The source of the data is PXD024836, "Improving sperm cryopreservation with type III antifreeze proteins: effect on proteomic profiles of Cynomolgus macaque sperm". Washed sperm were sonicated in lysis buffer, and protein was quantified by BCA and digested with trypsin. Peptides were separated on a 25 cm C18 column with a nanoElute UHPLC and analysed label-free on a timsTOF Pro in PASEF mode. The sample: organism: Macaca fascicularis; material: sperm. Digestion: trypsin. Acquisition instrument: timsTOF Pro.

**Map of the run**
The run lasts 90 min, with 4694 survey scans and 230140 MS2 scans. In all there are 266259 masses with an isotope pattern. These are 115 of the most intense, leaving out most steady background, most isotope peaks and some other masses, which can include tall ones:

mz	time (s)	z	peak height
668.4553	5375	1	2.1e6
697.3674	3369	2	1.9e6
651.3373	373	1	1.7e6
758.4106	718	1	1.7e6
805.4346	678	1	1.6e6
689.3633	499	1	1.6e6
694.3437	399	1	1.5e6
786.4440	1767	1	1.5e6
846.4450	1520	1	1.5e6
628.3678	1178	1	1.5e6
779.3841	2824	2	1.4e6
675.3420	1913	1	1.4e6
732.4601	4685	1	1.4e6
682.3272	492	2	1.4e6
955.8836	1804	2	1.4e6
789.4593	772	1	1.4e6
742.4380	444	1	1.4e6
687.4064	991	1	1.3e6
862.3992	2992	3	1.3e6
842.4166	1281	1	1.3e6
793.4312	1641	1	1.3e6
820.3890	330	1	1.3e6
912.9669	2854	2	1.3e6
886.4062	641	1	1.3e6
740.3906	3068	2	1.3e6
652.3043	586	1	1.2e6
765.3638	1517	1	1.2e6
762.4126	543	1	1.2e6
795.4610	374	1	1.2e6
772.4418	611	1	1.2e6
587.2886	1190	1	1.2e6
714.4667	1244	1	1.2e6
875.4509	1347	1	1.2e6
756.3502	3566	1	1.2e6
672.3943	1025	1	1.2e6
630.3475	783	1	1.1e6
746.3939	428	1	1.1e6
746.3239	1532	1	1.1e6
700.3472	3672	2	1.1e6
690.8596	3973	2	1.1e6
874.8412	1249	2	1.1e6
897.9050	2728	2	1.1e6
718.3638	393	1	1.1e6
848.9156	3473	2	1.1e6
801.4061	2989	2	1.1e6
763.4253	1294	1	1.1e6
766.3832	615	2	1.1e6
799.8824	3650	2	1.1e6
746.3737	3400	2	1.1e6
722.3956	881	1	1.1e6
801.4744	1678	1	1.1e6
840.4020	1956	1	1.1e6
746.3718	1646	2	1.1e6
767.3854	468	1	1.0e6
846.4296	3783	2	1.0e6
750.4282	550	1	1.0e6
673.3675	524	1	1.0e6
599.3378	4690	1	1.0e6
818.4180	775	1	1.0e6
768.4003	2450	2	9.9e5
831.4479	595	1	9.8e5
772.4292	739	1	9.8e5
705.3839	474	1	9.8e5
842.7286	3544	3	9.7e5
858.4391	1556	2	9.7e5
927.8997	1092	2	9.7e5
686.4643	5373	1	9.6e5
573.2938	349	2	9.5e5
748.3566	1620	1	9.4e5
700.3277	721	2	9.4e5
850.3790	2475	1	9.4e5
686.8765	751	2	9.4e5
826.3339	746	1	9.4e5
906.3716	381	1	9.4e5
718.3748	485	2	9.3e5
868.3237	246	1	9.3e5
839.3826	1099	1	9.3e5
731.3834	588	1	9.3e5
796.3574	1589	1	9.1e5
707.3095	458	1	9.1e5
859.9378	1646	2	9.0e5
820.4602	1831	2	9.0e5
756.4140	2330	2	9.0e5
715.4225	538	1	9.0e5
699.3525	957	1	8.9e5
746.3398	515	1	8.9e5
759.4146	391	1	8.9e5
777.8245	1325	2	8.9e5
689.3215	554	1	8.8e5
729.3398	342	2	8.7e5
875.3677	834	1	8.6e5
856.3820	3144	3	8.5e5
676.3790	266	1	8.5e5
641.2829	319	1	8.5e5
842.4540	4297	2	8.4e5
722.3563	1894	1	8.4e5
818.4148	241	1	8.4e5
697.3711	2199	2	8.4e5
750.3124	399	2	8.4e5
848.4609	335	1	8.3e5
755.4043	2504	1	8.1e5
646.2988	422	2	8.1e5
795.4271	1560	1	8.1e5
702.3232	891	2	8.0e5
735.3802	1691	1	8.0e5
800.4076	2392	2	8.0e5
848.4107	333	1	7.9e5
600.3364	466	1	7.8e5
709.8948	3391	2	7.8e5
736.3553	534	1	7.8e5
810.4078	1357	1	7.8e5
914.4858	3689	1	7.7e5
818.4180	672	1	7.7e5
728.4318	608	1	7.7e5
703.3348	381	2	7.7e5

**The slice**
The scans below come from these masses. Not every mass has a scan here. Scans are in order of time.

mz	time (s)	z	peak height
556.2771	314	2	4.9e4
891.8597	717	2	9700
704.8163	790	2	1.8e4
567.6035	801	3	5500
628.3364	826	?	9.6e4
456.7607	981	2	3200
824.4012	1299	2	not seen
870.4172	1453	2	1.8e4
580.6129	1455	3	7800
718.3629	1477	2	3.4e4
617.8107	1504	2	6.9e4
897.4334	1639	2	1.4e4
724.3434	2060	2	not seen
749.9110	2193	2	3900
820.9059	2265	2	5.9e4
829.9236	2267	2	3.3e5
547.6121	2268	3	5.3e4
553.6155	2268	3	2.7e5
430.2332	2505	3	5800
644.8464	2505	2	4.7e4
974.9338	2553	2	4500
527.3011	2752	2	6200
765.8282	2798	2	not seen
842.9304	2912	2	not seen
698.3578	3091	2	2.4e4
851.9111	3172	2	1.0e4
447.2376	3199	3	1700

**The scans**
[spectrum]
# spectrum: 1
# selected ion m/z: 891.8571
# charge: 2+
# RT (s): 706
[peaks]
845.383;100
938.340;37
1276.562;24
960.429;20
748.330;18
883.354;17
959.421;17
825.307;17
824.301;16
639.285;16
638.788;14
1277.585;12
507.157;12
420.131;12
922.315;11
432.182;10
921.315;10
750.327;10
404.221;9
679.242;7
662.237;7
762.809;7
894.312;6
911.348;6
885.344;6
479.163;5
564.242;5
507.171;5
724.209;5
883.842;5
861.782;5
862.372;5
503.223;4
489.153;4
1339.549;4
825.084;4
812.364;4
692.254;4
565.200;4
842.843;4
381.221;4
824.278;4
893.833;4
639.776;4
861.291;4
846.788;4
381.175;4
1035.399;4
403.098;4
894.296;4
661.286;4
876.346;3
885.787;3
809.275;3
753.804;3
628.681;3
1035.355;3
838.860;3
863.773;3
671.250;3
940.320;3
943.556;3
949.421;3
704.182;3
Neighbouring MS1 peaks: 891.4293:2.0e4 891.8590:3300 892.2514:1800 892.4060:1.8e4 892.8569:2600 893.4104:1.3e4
Best candidate: C(cam)VC(cam)SPGYNPPSC(cam)QTR
Posterior probability: 0.90
Close rivals: nothing close
Assigned peaks: 845.383 is y7 | 938.340 is b8 | 1276.562 is y11 | 960.429 is y8 M+1 | 748.330 is y6 | 883.354 is precursor-NH3^2+ | 959.421 is y8 | 825.307 is b7 M+1 | 824.301 is b7 | 639.285 is y11^2+ M+1 | 638.788 is y11^2+ | 420.131 is b3 | 922.315 is b8-NH3 M+1 | 432.182 is internal PGYN | 921.315 is b8-NH3 | 404.221 is y3 | 564.242 is y4 | 507.171 is b4 | 489.153 is b4-H2O | 1035.399 is b9 | 753.804 is y13-NH3^2+

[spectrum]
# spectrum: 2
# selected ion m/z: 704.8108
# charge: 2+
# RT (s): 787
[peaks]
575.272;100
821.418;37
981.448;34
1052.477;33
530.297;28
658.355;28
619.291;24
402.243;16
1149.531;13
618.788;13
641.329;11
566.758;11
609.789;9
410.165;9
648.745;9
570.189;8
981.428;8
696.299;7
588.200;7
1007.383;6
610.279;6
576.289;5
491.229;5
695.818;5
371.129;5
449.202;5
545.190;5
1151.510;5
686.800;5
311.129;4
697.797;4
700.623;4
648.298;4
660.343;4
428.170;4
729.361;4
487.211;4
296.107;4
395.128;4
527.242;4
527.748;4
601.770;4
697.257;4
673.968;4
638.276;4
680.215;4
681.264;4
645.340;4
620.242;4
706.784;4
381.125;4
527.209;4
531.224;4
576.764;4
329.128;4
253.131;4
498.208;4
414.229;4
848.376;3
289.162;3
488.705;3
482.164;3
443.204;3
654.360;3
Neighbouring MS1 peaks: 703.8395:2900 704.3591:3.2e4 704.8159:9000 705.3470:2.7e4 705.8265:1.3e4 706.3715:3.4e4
Best candidate: DGSPAC(cam)YQQLNR
Posterior probability: 0.99
Close rivals: nothing close
Assigned peaks: 575.272 is y9^2+ | 821.418 is y6 | 981.448 is y7 | 1052.477 is y8 | 530.297 is y4 | 658.355 is y5 | 402.243 is y3 | 1149.531 is y9 | 618.788 is y10^2+ | 641.329 is y5-NH3 | 566.758 is y9-NH3^2+ | 609.789 is y10-H2O^2+ | 410.165 is b5-H2O | 570.189 is b6-H2O | 696.299 is precursor-NH3^2+ | 588.200 is b6 | 1007.383 is b9 | 610.279 is y10-NH3^2+ | 491.229 is y7^2+ | 695.818 is precursor-H2O^2+ | 428.170 is b5 | 620.242 is internal PAC(cam)YQ | 289.162 is y2

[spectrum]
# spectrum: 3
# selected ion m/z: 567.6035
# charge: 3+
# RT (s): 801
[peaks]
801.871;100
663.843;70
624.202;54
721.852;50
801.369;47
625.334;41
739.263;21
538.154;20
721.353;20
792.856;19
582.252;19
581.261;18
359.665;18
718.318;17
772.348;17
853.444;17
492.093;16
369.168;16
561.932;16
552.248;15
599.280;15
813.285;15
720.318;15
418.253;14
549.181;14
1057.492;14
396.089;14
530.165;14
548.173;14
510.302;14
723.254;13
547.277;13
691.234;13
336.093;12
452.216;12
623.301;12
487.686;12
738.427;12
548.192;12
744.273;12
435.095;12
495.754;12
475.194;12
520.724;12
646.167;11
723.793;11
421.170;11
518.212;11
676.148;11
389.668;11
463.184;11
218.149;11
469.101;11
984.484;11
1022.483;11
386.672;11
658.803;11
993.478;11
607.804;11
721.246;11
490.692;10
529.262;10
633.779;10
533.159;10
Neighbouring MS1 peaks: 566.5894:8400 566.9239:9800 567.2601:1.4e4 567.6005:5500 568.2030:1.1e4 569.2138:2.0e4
Best candidate: VC(cam)DIRPEIHENYR
Posterior probability: 0.99
Close rivals: nothing close
Assigned peaks: 663.843 is y10^2+ | 801.369 is y12^2+ | 721.353 is y11^2+ | 792.856 is y12-NH3^2+ | 581.261 is y4 | 359.665 is y5^2+ | 718.318 is y5 | 561.932 is precursor-NH3^3+ | 720.318 is internal PEIHEN | 1057.492 is y8 | 452.216 is y3

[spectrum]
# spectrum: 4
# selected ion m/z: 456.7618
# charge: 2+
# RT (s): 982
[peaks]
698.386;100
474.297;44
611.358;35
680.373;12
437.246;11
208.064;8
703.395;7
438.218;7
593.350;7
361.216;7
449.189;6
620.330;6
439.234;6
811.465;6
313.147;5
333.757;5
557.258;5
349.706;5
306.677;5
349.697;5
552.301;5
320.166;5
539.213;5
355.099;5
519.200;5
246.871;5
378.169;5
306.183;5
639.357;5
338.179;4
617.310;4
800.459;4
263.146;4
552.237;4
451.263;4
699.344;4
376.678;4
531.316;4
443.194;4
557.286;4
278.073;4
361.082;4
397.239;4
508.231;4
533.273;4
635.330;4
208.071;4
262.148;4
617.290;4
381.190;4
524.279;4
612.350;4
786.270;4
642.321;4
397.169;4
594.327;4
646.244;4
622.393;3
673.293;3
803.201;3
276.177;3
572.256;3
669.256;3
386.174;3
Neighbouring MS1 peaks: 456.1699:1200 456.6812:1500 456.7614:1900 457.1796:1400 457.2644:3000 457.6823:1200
Best candidate: TLSHLVSR
Posterior probability: 0.99
Close rivals: nothing close
Assigned peaks: 698.386 is y6 | 474.297 is y4 | 611.358 is y5 | 680.373 is y6-H2O | 437.246 is internal SHLV | 593.350 is y5-H2O | 361.216 is y3 | 439.234 is b4 | 811.465 is y7 | 349.697 is y6^2+ | 552.301 is b5 | 320.166 is internal LSH-H2O | 306.183 is y5^2+ | 338.179 is internal LSH | 451.263 is internal LSHL | 397.239 is y7-H2O^2+ | 262.148 is y2 | 594.327 is y5-NH3

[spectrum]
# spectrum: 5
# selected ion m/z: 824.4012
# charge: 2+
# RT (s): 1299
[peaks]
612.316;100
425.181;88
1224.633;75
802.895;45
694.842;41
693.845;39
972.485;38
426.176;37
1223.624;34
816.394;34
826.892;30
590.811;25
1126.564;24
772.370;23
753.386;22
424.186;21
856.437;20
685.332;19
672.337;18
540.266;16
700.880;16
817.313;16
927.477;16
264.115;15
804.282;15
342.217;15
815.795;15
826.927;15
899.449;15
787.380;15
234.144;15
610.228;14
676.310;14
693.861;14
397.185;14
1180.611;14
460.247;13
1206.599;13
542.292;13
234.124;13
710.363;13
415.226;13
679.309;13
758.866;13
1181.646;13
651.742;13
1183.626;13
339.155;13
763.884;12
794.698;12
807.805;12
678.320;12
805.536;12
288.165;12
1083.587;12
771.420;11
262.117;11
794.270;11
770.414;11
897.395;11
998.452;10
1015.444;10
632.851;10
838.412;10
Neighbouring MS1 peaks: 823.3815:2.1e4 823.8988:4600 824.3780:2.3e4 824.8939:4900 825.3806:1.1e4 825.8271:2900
Best candidate: NFYPGVAEHK(carb)DISK
Posterior probability: 0.70
Close rivals: NFYPGVAEHKDISK(carb) 0.15
The peaks do not settle the modification site.
Assigned peaks under the best match: 612.316 is y11^2+ | 425.181 is b3 | 1223.624 is y11 | 1126.564 is y10 | 753.386 is y6-NH3 | 685.332 is y12-NH3^2+ | 899.449 is y7 | 234.144 is y2 | 693.861 is y12^2+ | 397.185 is a3 | 1206.599 is y11-NH3 | 234.124 is a2 | 758.866 is y13-NH3^2+ | 678.320 is b6 | 262.117 is b2 | 770.414 is y6 | 998.452 is b9-NH3 | 1015.444 is b9

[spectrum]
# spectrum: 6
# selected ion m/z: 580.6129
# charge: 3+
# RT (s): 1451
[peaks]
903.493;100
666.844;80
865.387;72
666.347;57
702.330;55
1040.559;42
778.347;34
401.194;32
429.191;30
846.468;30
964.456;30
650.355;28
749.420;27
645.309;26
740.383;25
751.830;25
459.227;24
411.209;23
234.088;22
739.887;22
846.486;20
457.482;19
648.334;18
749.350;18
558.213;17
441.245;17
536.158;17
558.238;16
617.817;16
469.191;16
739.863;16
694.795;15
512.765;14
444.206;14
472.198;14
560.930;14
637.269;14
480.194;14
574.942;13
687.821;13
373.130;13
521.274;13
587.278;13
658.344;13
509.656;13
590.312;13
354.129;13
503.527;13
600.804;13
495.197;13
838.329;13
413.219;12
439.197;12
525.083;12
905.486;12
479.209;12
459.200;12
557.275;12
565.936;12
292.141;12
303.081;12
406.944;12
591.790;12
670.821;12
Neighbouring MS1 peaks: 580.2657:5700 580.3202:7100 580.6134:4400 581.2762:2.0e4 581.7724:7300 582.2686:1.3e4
Best candidate: C(cam)TFPGHHGPVYALQR
Posterior probability: 0.99
Close rivals: nothing close
Assigned peaks: 903.493 is y8 | 666.844 is y12^2+ M+1 | 666.347 is y12^2+ | 1040.559 is y9 | 650.355 is y5 | 749.420 is y6 | 740.383 is y13^2+ M+1 | 234.088 is a2 | 739.887 is y13^2+ | 846.486 is y7 | 617.817 is y11^2+ | 574.942 is precursor-NH3^3+

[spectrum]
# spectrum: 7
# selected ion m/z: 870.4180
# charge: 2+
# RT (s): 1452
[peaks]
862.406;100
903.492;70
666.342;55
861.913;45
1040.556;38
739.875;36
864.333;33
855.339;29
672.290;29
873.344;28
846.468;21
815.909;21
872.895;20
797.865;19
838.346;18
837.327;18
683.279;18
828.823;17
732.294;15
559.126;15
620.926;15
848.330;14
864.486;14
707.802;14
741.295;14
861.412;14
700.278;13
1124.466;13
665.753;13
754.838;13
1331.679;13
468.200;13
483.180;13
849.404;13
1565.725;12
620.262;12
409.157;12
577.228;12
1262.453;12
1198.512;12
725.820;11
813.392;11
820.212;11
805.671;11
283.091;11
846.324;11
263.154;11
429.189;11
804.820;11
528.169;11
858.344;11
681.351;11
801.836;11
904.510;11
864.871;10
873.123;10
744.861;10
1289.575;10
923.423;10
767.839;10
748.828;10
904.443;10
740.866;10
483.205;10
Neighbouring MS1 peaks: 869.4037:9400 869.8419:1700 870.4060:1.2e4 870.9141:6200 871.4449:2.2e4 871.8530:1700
The same neutral mass as scan 6, in a different charge state and at about the same time. The peaks in common include scan 6's y7, y8, y9, y12^2+ and y13^2+.
Best candidate: C(cam)TFPGHHGPVYALQR
Posterior probability: 0.90
Close rivals: nothing close
Assigned peaks: 903.492 is y8 | 666.342 is y12^2+ | 1040.556 is y9 | 739.875 is y13^2+ | 846.468 is y7 | 837.327 is b7 | 861.412 is precursor-H2O^2+ | 700.278 is b6 | 1331.679 is y12

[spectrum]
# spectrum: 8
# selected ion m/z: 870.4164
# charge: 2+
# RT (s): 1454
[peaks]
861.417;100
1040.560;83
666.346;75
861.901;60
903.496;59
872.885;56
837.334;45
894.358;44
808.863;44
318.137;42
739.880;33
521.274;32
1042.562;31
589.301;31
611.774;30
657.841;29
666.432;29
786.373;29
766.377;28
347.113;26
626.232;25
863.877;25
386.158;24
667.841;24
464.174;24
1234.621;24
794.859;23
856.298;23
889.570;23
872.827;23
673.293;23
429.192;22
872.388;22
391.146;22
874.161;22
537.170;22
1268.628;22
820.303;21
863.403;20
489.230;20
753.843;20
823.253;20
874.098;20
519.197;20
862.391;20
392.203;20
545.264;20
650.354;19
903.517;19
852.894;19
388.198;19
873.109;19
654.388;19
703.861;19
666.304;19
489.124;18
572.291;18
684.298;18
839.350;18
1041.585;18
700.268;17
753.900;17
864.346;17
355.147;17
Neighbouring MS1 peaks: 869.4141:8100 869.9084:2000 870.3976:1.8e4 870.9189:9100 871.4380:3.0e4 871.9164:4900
Same neutral mass as scan 6, in a different charge state and at about the same time. Shared peaks include scan 6's y5, y8, y9, y12^2+ and y13^2+.
Best candidate: C(cam)TFPGHHGPVYALQR
Posterior probability: 0.99
Close rivals: nothing close
Assigned peaks: 861.417 is precursor-H2O^2+ | 1040.560 is y9 | 666.346 is y12^2+ | 861.901 is precursor-NH3^2+ | 903.496 is y8 | 837.334 is b7 | 894.358 is b8 | 739.880 is y13^2+ | 589.301 is y10^2+ | 657.841 is y12-NH3^2+ | 1234.621 is y11 | 429.192 is internal PGHH | 391.146 is b3-H2O | 650.354 is y5

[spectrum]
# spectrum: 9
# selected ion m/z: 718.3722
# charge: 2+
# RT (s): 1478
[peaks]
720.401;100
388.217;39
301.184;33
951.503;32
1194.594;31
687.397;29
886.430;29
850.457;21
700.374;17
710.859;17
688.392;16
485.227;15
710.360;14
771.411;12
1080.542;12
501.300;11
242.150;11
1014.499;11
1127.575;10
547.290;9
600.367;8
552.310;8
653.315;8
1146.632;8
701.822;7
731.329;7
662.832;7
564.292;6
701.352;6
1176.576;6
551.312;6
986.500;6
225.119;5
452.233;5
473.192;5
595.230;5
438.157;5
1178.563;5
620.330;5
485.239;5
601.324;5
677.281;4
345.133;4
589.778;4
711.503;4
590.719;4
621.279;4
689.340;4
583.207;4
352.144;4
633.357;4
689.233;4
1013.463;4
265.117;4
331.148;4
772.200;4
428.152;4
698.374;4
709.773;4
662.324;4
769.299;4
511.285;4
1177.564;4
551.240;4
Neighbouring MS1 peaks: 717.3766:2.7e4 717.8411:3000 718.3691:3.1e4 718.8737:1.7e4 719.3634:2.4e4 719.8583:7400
Best candidate: LQNETYSVLSPGK
Posterior probability: 0.99
Close rivals: nothing close
Assigned peaks: 388.217 is y4 | 301.184 is y3 | 951.503 is y9 | 1194.594 is y11 | 687.397 is y7 | 850.457 is y8 | 1080.542 is y10 | 501.300 is y5 | 242.150 is b2 | 600.367 is y6 | 653.315 is y12-NH3^2+ | 731.329 is b6-H2O | 1176.576 is y11-H2O | 225.119 is b2-NH3 | 473.192 is internal QNET | 1178.563 is y11-NH3 M+1 | 485.239 is b4 | 352.144 is internal TYS | 1177.564 is y11-NH3

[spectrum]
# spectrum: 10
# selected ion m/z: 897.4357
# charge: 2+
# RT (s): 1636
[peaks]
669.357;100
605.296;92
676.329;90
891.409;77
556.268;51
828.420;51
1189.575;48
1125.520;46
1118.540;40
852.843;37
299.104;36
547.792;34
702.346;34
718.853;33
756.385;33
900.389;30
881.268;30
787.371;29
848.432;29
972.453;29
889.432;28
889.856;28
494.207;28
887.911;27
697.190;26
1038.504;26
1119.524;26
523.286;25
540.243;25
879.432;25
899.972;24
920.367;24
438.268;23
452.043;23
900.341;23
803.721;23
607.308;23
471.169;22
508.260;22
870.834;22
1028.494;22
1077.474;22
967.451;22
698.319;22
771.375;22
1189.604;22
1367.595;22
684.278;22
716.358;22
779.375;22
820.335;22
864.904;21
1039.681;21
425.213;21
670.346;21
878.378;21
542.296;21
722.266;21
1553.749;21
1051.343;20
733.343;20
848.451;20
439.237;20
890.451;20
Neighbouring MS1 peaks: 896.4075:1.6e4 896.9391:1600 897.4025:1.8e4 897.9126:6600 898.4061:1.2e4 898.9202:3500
Best candidate: IQGQELSAYQAPSPPAH
Posterior probability: 0.90
Close rivals: nothing close
Assigned peaks: 669.357 is b6 | 605.296 is y6 | 676.329 is y7 | 556.268 is b5 | 1189.575 is b11 | 1125.520 is y11 | 1118.540 is b10 | 756.385 is b7 | 787.371 is y8-NH3 | 972.453 is b9-H2O | 1038.504 is y10 | 508.260 is y5 | 967.451 is y9

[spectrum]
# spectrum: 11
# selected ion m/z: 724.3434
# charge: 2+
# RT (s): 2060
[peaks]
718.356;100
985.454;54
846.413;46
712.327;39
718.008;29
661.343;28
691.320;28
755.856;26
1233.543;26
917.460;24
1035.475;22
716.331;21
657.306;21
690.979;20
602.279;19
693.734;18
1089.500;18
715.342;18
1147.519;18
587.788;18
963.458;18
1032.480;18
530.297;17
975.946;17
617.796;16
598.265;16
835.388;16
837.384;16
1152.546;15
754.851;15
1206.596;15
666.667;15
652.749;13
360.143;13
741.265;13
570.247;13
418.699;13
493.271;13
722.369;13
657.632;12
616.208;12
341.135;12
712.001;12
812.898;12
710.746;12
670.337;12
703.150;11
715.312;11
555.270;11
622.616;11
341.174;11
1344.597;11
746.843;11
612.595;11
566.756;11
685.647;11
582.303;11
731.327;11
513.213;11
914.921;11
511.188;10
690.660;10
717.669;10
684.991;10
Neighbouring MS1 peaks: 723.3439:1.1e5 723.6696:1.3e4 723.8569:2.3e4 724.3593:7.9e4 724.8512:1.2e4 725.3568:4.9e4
Best candidate: LTSGGDAQGMNAAVR
Posterior probability: 0.99
Close rivals: nothing close
Assigned peaks: 718.356 is y7 | 846.413 is y8 | 712.327 is b8-H2O | 661.343 is y6 | 1233.543 is y13 | 917.460 is y9 | 602.279 is b7 | 1089.500 is y11 | 715.342 is precursor-H2O^2+ | 1032.480 is y10 | 530.297 is y5 | 341.174 is b4-H2O

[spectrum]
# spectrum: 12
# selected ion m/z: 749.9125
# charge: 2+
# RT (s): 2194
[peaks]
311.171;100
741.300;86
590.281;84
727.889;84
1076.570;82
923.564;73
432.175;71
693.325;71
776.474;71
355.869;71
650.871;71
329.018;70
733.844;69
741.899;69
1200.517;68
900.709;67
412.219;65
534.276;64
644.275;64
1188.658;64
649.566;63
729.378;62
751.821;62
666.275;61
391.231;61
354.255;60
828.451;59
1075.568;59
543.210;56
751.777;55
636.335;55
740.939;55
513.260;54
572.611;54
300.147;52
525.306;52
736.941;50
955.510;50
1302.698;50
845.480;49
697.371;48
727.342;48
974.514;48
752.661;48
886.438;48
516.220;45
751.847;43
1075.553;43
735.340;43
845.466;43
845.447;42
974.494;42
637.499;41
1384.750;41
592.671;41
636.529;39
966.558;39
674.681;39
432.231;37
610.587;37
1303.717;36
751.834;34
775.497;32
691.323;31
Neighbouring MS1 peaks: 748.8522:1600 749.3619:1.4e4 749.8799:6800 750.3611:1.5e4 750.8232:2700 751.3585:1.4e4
Best candidate: PVNLTEVTTLQQR
Posterior probability: 0.99
Close rivals: nothing close
Assigned peaks: 311.171 is b3 | 1188.658 is y10 | 729.378 is y6-NH3 | 828.451 is y7-NH3 | 1075.568 is y9 | 636.335 is b6-H2O | 525.306 is b5 | 955.510 is b9 | 1302.698 is y11 | 845.480 is y7 | 974.514 is y8 | 1384.750 is y12-NH3

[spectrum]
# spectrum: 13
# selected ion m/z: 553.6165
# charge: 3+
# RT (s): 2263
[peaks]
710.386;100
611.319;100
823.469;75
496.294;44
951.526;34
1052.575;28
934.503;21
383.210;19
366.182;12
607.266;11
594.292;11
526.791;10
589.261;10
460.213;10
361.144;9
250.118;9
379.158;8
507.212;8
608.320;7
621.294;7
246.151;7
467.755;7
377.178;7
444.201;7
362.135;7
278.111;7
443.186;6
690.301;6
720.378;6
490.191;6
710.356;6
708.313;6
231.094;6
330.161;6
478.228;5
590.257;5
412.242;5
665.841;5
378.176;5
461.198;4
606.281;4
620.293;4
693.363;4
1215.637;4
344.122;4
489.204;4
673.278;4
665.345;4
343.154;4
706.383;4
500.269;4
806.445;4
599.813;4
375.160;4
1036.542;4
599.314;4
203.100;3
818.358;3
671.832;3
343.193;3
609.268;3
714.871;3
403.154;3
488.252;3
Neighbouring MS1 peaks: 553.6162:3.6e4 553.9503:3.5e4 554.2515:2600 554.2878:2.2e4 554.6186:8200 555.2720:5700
Best candidate: TEVNYTQLVDLHAR
Posterior probability: 0.99
Close rivals: nothing close
Assigned peaks: 710.386 is y6 | 611.319 is y5 | 823.469 is y7 | 496.294 is y4 | 951.526 is y8 | 1052.575 is y9 | 934.503 is y8-NH3 | 383.210 is y3 | 366.182 is y3-NH3 | 607.266 is b5 | 594.292 is y5-NH3 | 526.791 is y9^2+ | 589.261 is b5-H2O | 361.144 is internal NYT-H2O | 250.118 is internal NY-CO | 379.158 is internal NYT | 507.212 is internal NYTQ | 608.320 is y10^2+ | 246.151 is y2 | 467.755 is y8-NH3^2+ | 377.178 is internal VNY | 444.201 is b4 | 278.111 is internal NY | 690.301 is b6-H2O | 708.313 is b6 | 231.094 is b2 | 330.161 is b3 | 478.228 is internal VNYT | 412.242 is y7^2+ | 665.841 is y11^2+ M+1 | 693.363 is y6-NH3 | 1215.637 is y10 | 665.345 is y11^2+ | 806.445 is y7-NH3 | 599.813 is y10-NH3^2+ | 599.314 is y10-H2O^2+ | 203.100 is a2 | 818.358 is b7-H2O | 343.193 is internal TQL | 714.871 is y12^2+

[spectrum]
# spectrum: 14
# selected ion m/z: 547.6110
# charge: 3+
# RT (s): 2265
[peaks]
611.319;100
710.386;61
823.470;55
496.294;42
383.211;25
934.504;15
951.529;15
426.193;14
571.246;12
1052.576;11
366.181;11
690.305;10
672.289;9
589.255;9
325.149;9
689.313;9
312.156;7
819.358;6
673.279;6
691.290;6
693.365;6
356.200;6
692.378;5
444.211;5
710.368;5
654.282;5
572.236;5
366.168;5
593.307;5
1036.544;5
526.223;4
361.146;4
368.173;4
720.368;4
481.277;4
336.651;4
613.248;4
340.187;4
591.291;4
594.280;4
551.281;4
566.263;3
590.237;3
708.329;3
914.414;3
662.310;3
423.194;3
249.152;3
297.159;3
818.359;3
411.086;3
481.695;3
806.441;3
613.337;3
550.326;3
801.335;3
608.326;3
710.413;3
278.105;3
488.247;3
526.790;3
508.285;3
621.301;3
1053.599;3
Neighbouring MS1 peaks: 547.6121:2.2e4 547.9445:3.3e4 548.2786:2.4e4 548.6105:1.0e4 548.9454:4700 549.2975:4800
Against scan 13, the neutral mass is about 18.02 Da lighter. Shared peaks include that scan's y4, y5, y6, y7, y8, y9, y9^2+ and y10^2+. Shifted by that mass: scan 13's b4 to 426.193, b5 to 589.255, b6 to 690.305.
Best candidate: T(-h2o)EVNYTQLVDLHAR
Posterior probability: 0.55
Close rivals: TE(-h2o)VNYTQLVDLHAR 0.30
The peaks do not settle the modification site.
Assigned peaks under the best match: 611.319 is y5 | 710.386 is y6 | 823.470 is y7 | 496.294 is y4 | 383.211 is y3 | 934.504 is y8-NH3 | 951.529 is y8 | 426.193 is b4 | 571.246 is b5-H2O | 1052.576 is y9 | 366.181 is y3-NH3 | 690.305 is b6 | 672.289 is b6-H2O | 589.255 is b5 | 673.279 is b6-NH3 | 693.365 is y6-NH3 | 692.378 is y6-H2O | 593.307 is y5-H2O | 914.414 is b8-NH3 | 662.310 is a6 | 297.159 is y5-H2O^2+ | 818.359 is b7 | 806.441 is y7-NH3 | 801.335 is b7-NH3 | 608.326 is y10^2+ | 526.790 is y9^2+

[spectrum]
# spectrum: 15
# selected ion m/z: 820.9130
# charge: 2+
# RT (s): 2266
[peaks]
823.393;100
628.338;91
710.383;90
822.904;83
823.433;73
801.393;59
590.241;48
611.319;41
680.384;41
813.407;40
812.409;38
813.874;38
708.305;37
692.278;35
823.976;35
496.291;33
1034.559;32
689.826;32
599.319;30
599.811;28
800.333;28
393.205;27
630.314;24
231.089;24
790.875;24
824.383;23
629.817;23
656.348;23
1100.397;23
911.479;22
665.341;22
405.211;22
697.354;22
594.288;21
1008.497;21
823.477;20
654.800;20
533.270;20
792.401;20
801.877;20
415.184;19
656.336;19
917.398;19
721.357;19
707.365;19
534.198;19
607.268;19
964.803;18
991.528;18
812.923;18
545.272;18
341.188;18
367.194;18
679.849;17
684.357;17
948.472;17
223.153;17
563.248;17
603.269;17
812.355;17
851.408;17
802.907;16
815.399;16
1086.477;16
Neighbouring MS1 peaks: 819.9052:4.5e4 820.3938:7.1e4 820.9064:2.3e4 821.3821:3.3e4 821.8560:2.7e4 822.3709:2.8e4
Compared with scan 13, this peptide measures about 18.02 Da lighter. The peaks in common include that scan's b5, y4, y5, y6 and y7. Shifted by that mass, divided by the ion's charge: that scan's y9 to 1034.559, y10^2+ to 599.319, y11^2+ to 656.348.
Best candidate: TEVNYT(-h2o)QLVDLHAR
Posterior probability: 0.85
Close rivals: nothing close
Assigned peaks: 710.383 is y6 | 590.241 is b5-NH3 | 611.319 is y5 | 812.409 is precursor-NH3^2+ | 496.291 is y4 | 1034.559 is y9 | 689.826 is b12-NH3^2+ | 599.319 is y10^2+ | 656.348 is y11^2+ | 697.354 is y12-NH3^2+ | 594.288 is y5-NH3 | 823.477 is y7 | 607.268 is b5

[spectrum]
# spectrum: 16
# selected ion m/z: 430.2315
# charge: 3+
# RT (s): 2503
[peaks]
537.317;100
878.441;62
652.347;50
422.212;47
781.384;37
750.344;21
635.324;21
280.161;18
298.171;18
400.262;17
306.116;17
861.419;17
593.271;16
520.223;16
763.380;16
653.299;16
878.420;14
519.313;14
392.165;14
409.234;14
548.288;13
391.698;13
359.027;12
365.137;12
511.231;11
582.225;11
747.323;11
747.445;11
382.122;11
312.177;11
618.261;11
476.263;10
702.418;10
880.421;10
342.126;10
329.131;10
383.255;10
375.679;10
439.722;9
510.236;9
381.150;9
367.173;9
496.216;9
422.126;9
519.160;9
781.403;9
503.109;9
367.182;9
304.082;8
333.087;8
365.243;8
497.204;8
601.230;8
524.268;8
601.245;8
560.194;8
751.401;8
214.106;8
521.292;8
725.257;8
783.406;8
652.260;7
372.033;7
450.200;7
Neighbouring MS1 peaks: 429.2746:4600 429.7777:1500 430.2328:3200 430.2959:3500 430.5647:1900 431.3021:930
Best candidate: PISLPEDHRPK
Posterior probability: 0.99
Close rivals: nothing close
Assigned peaks: 537.317 is y4 | 878.441 is y7 | 652.347 is y5 | 635.324 is y5-NH3 | 280.161 is b3-H2O | 298.171 is b3 | 400.262 is y3 | 861.419 is y7-NH3 | 763.380 is y6-H2O | 519.313 is y4-H2O | 342.126 is internal PED | 439.722 is y7^2+ | 781.403 is y6

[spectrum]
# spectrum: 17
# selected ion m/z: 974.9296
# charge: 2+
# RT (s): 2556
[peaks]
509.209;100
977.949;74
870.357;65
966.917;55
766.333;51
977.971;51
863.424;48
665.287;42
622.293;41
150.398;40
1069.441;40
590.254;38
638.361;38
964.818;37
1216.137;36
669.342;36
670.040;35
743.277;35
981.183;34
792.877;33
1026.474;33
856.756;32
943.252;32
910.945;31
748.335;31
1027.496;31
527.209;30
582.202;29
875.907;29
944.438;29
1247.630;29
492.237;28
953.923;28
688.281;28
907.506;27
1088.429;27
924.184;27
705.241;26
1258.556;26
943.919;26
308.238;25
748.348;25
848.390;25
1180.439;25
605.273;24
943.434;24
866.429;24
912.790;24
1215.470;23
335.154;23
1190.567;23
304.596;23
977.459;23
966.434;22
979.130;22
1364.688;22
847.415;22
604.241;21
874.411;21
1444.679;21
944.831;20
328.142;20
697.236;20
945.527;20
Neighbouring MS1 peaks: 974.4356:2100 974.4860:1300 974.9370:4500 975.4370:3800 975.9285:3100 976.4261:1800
Best candidate: PLC(cam)M(ox)NQYYQILSSC(cam)R
Posterior probability: 0.40
Close rivals: nothing close
Assigned peaks: 509.209 is y4 | 863.424 is y7 | 622.293 is y5 | 743.277 is b6-NH3 | 605.273 is y5-NH3 | 335.154 is y2 | 966.434 is precursor-NH3^2+

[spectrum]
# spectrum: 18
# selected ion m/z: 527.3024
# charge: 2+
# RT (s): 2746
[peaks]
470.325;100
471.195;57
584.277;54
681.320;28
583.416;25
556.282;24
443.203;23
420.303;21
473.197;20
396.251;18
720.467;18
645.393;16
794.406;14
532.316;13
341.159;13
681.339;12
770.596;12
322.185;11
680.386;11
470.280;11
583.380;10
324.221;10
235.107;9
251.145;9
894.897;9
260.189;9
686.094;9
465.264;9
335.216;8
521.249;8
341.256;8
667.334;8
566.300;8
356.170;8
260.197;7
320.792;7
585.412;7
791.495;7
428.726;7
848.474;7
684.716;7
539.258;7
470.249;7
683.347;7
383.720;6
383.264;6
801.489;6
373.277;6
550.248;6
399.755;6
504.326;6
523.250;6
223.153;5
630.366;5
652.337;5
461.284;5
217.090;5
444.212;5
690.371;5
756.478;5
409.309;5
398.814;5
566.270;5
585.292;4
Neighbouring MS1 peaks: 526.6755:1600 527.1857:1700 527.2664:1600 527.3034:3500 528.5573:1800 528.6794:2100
Best candidate: DFAHLPLLK
Posterior probability: 0.99
Close rivals: nothing close
Assigned peaks: 470.325 is y4 | 471.195 is b4 | 584.277 is b5 | 583.416 is y5 | 556.282 is a5 | 396.251 is y7^2+ | 720.467 is y6 | 794.406 is b7 | 681.339 is b6 | 322.185 is internal AHL | 235.107 is a2 | 356.170 is internal FAH | 260.197 is y2 | 791.495 is y7 | 373.277 is y3 | 461.284 is y8-NH3^2+ | 566.270 is b5-H2O

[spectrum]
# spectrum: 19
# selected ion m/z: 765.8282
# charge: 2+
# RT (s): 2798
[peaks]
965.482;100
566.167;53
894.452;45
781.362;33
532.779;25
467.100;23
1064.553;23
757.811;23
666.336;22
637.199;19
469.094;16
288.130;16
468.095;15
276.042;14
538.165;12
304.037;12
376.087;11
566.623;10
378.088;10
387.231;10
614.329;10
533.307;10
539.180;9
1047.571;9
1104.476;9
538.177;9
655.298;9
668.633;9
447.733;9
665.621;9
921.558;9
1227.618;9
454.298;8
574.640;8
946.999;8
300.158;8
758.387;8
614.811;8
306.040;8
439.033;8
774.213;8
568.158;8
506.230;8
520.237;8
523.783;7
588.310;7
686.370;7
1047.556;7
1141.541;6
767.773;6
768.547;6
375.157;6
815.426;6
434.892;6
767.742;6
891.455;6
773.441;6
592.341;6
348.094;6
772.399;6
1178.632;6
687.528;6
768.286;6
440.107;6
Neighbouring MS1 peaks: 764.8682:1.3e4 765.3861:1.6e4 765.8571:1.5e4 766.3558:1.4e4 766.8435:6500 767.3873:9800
Best candidate: C(pyrocam)C(cam)YVALDFDKEK
Posterior probability: 0.90
Close rivals: nothing close
Assigned peaks: 965.482 is y8 | 566.167 is b4 | 894.452 is y7 | 781.362 is y6 | 532.779 is y9^2+ | 467.100 is b3 | 1064.553 is y9 | 666.336 is y5 | 637.199 is b5 | 276.042 is a2 | 304.037 is b2 | 538.177 is a4 | 447.733 is y7^2+ | 1227.618 is y10 | 520.237 is internal FDKE | 523.783 is y9-H2O^2+

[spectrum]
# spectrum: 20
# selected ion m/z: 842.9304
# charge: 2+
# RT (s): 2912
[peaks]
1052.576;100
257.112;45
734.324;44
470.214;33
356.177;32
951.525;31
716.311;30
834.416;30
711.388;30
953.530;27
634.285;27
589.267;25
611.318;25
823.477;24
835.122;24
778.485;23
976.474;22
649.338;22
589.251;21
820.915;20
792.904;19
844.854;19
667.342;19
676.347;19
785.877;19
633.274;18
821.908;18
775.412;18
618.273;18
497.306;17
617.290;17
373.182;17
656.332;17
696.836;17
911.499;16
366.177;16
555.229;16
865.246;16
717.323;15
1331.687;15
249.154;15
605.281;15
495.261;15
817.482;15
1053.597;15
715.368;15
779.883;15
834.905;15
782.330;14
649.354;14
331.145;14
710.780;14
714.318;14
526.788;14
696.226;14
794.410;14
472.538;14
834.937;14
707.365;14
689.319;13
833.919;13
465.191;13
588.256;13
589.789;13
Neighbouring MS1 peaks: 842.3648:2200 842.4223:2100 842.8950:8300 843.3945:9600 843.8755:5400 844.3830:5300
Best candidate: (+26)-TEVNYTQLVDLHAR
Posterior probability: 0.40
Close rivals: nothing close
Assigned peaks: 1052.576 is y9 | 257.112 is b2 | 734.324 is b6 | 470.214 is b4 | 356.177 is b3 | 951.525 is y8 | 716.311 is b6-H2O | 834.416 is precursor-NH3^2+ | 611.318 is y5 | 823.477 is y7 | 633.274 is b5 | 656.332 is y11-H2O^2+ | 366.177 is y3-NH3 | 605.281 is a5 | 526.788 is y9^2+ | 833.919 is precursor-H2O^2+

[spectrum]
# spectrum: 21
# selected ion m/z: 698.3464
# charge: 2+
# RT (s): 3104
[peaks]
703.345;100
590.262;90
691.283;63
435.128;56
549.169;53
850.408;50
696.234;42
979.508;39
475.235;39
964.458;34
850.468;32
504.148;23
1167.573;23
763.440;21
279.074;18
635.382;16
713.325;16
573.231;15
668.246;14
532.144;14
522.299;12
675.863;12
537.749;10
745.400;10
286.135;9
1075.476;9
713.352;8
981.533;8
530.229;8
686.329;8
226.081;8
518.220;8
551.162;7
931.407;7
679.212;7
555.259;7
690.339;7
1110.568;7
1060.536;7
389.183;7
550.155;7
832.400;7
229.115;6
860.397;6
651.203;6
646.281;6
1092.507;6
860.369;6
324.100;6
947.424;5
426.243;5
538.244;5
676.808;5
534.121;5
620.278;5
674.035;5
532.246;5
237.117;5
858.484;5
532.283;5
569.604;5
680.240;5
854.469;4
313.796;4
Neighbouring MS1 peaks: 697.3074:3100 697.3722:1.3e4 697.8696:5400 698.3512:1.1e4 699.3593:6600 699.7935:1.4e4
Best candidate: DLGMESQIFISR
Posterior probability: 0.99
Close rivals: nothing close
Assigned peaks: 979.508 is y8 | 850.468 is y7 | 1167.573 is y10 | 763.440 is y6 | 635.382 is y5 | 522.299 is y4 | 286.135 is b3 | 1110.568 is y9 | 229.115 is b2

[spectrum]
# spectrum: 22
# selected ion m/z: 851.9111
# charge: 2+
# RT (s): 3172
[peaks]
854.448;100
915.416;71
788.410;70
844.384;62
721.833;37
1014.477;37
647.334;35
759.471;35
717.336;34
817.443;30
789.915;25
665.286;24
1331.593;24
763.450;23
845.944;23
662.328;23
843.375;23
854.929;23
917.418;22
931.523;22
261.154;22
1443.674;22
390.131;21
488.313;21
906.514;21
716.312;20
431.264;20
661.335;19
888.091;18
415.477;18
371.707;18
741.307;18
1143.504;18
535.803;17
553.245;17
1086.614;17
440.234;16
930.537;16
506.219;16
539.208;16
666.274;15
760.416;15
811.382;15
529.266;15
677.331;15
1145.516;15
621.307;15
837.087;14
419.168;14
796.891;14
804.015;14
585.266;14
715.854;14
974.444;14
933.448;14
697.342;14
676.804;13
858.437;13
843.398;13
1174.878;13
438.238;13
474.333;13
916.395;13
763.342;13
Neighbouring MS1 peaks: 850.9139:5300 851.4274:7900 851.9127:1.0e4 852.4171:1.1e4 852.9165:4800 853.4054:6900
Best candidate: FLLGEEVAQYDGAYK
Posterior probability: 0.99
Close rivals: nothing close
Assigned peaks: 915.416 is y8 | 788.410 is b7 | 844.384 is y7 | 721.833 is y13^2+ | 1014.477 is y9 | 665.286 is y12^2+ | 261.154 is b2 | 716.312 is y6 | 431.264 is b4 | 1143.504 is y10 | 760.416 is a7 | 843.398 is precursor-NH3^2+ | 438.238 is y4

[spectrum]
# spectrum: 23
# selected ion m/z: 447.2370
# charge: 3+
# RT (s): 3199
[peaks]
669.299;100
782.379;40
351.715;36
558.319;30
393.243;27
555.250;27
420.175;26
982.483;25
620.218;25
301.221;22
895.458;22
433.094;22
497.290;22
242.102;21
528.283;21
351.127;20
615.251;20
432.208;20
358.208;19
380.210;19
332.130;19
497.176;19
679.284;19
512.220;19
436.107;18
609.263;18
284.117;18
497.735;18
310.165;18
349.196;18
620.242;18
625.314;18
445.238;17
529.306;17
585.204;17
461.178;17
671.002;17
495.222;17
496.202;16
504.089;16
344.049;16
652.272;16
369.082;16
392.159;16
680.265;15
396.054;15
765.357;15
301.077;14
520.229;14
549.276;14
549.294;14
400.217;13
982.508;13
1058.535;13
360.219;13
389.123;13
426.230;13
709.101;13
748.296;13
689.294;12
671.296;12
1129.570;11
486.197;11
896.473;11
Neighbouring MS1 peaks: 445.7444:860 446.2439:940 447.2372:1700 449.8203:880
Best candidate: PLFSLLNENHR
Posterior probability: 0.99
Close rivals: nothing close
Assigned peaks: 669.299 is y5 | 782.379 is y6 | 558.319 is b5 | 555.250 is y4 | 895.458 is y7 | 358.208 is b3 | 445.238 is b4 | 652.272 is y5-NH3 | 765.357 is y6-NH3 | 982.508 is y8 | 1129.570 is y9 | 896.473 is b8-H2O

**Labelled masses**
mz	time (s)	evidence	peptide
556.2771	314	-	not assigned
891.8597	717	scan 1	C(cam)VC(cam)SPGYNPPSC(cam)QTR
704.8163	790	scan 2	DGSPAC(cam)YQQLNR
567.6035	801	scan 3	VC(cam)DIRPEIHENYR
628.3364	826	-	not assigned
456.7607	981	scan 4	TLSHLVSR
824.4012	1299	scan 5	NFYPGVAEHK(carb)DISK (site uncertain)
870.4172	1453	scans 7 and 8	C(cam)TFPGHHGPVYALQR
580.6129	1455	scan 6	C(cam)TFPGHHGPVYALQR
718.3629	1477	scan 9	LQNETYSVLSPGK
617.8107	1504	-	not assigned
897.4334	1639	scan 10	IQGQELSAYQAPSPPAH
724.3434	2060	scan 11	LTSGGDAQGMNAAVR
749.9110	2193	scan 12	PVNLTEVTTLQQR
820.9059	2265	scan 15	TEVNYT(-h2o)QLVDLHAR
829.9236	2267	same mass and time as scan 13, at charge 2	TEVNYTQLVDLHAR
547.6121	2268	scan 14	T(-h2o)EVNYTQLVDLHAR (site uncertain)
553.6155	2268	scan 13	TEVNYTQLVDLHAR
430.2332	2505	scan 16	PISLPEDHRPK
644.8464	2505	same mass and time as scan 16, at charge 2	PISLPEDHRPK
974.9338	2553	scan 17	PLC(cam)M(ox)NQYYQILSSC(cam)R (only a guess)
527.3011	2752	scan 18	DFAHLPLLK
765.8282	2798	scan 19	C(pyrocam)C(cam)YVALDFDKEK
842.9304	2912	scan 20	(+26)-TEVNYTQLVDLHAR (only a guess)
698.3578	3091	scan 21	DLGMESQIFISR
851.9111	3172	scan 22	FLLGEEVAQYDGAYK
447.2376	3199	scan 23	PLFSLLNENHR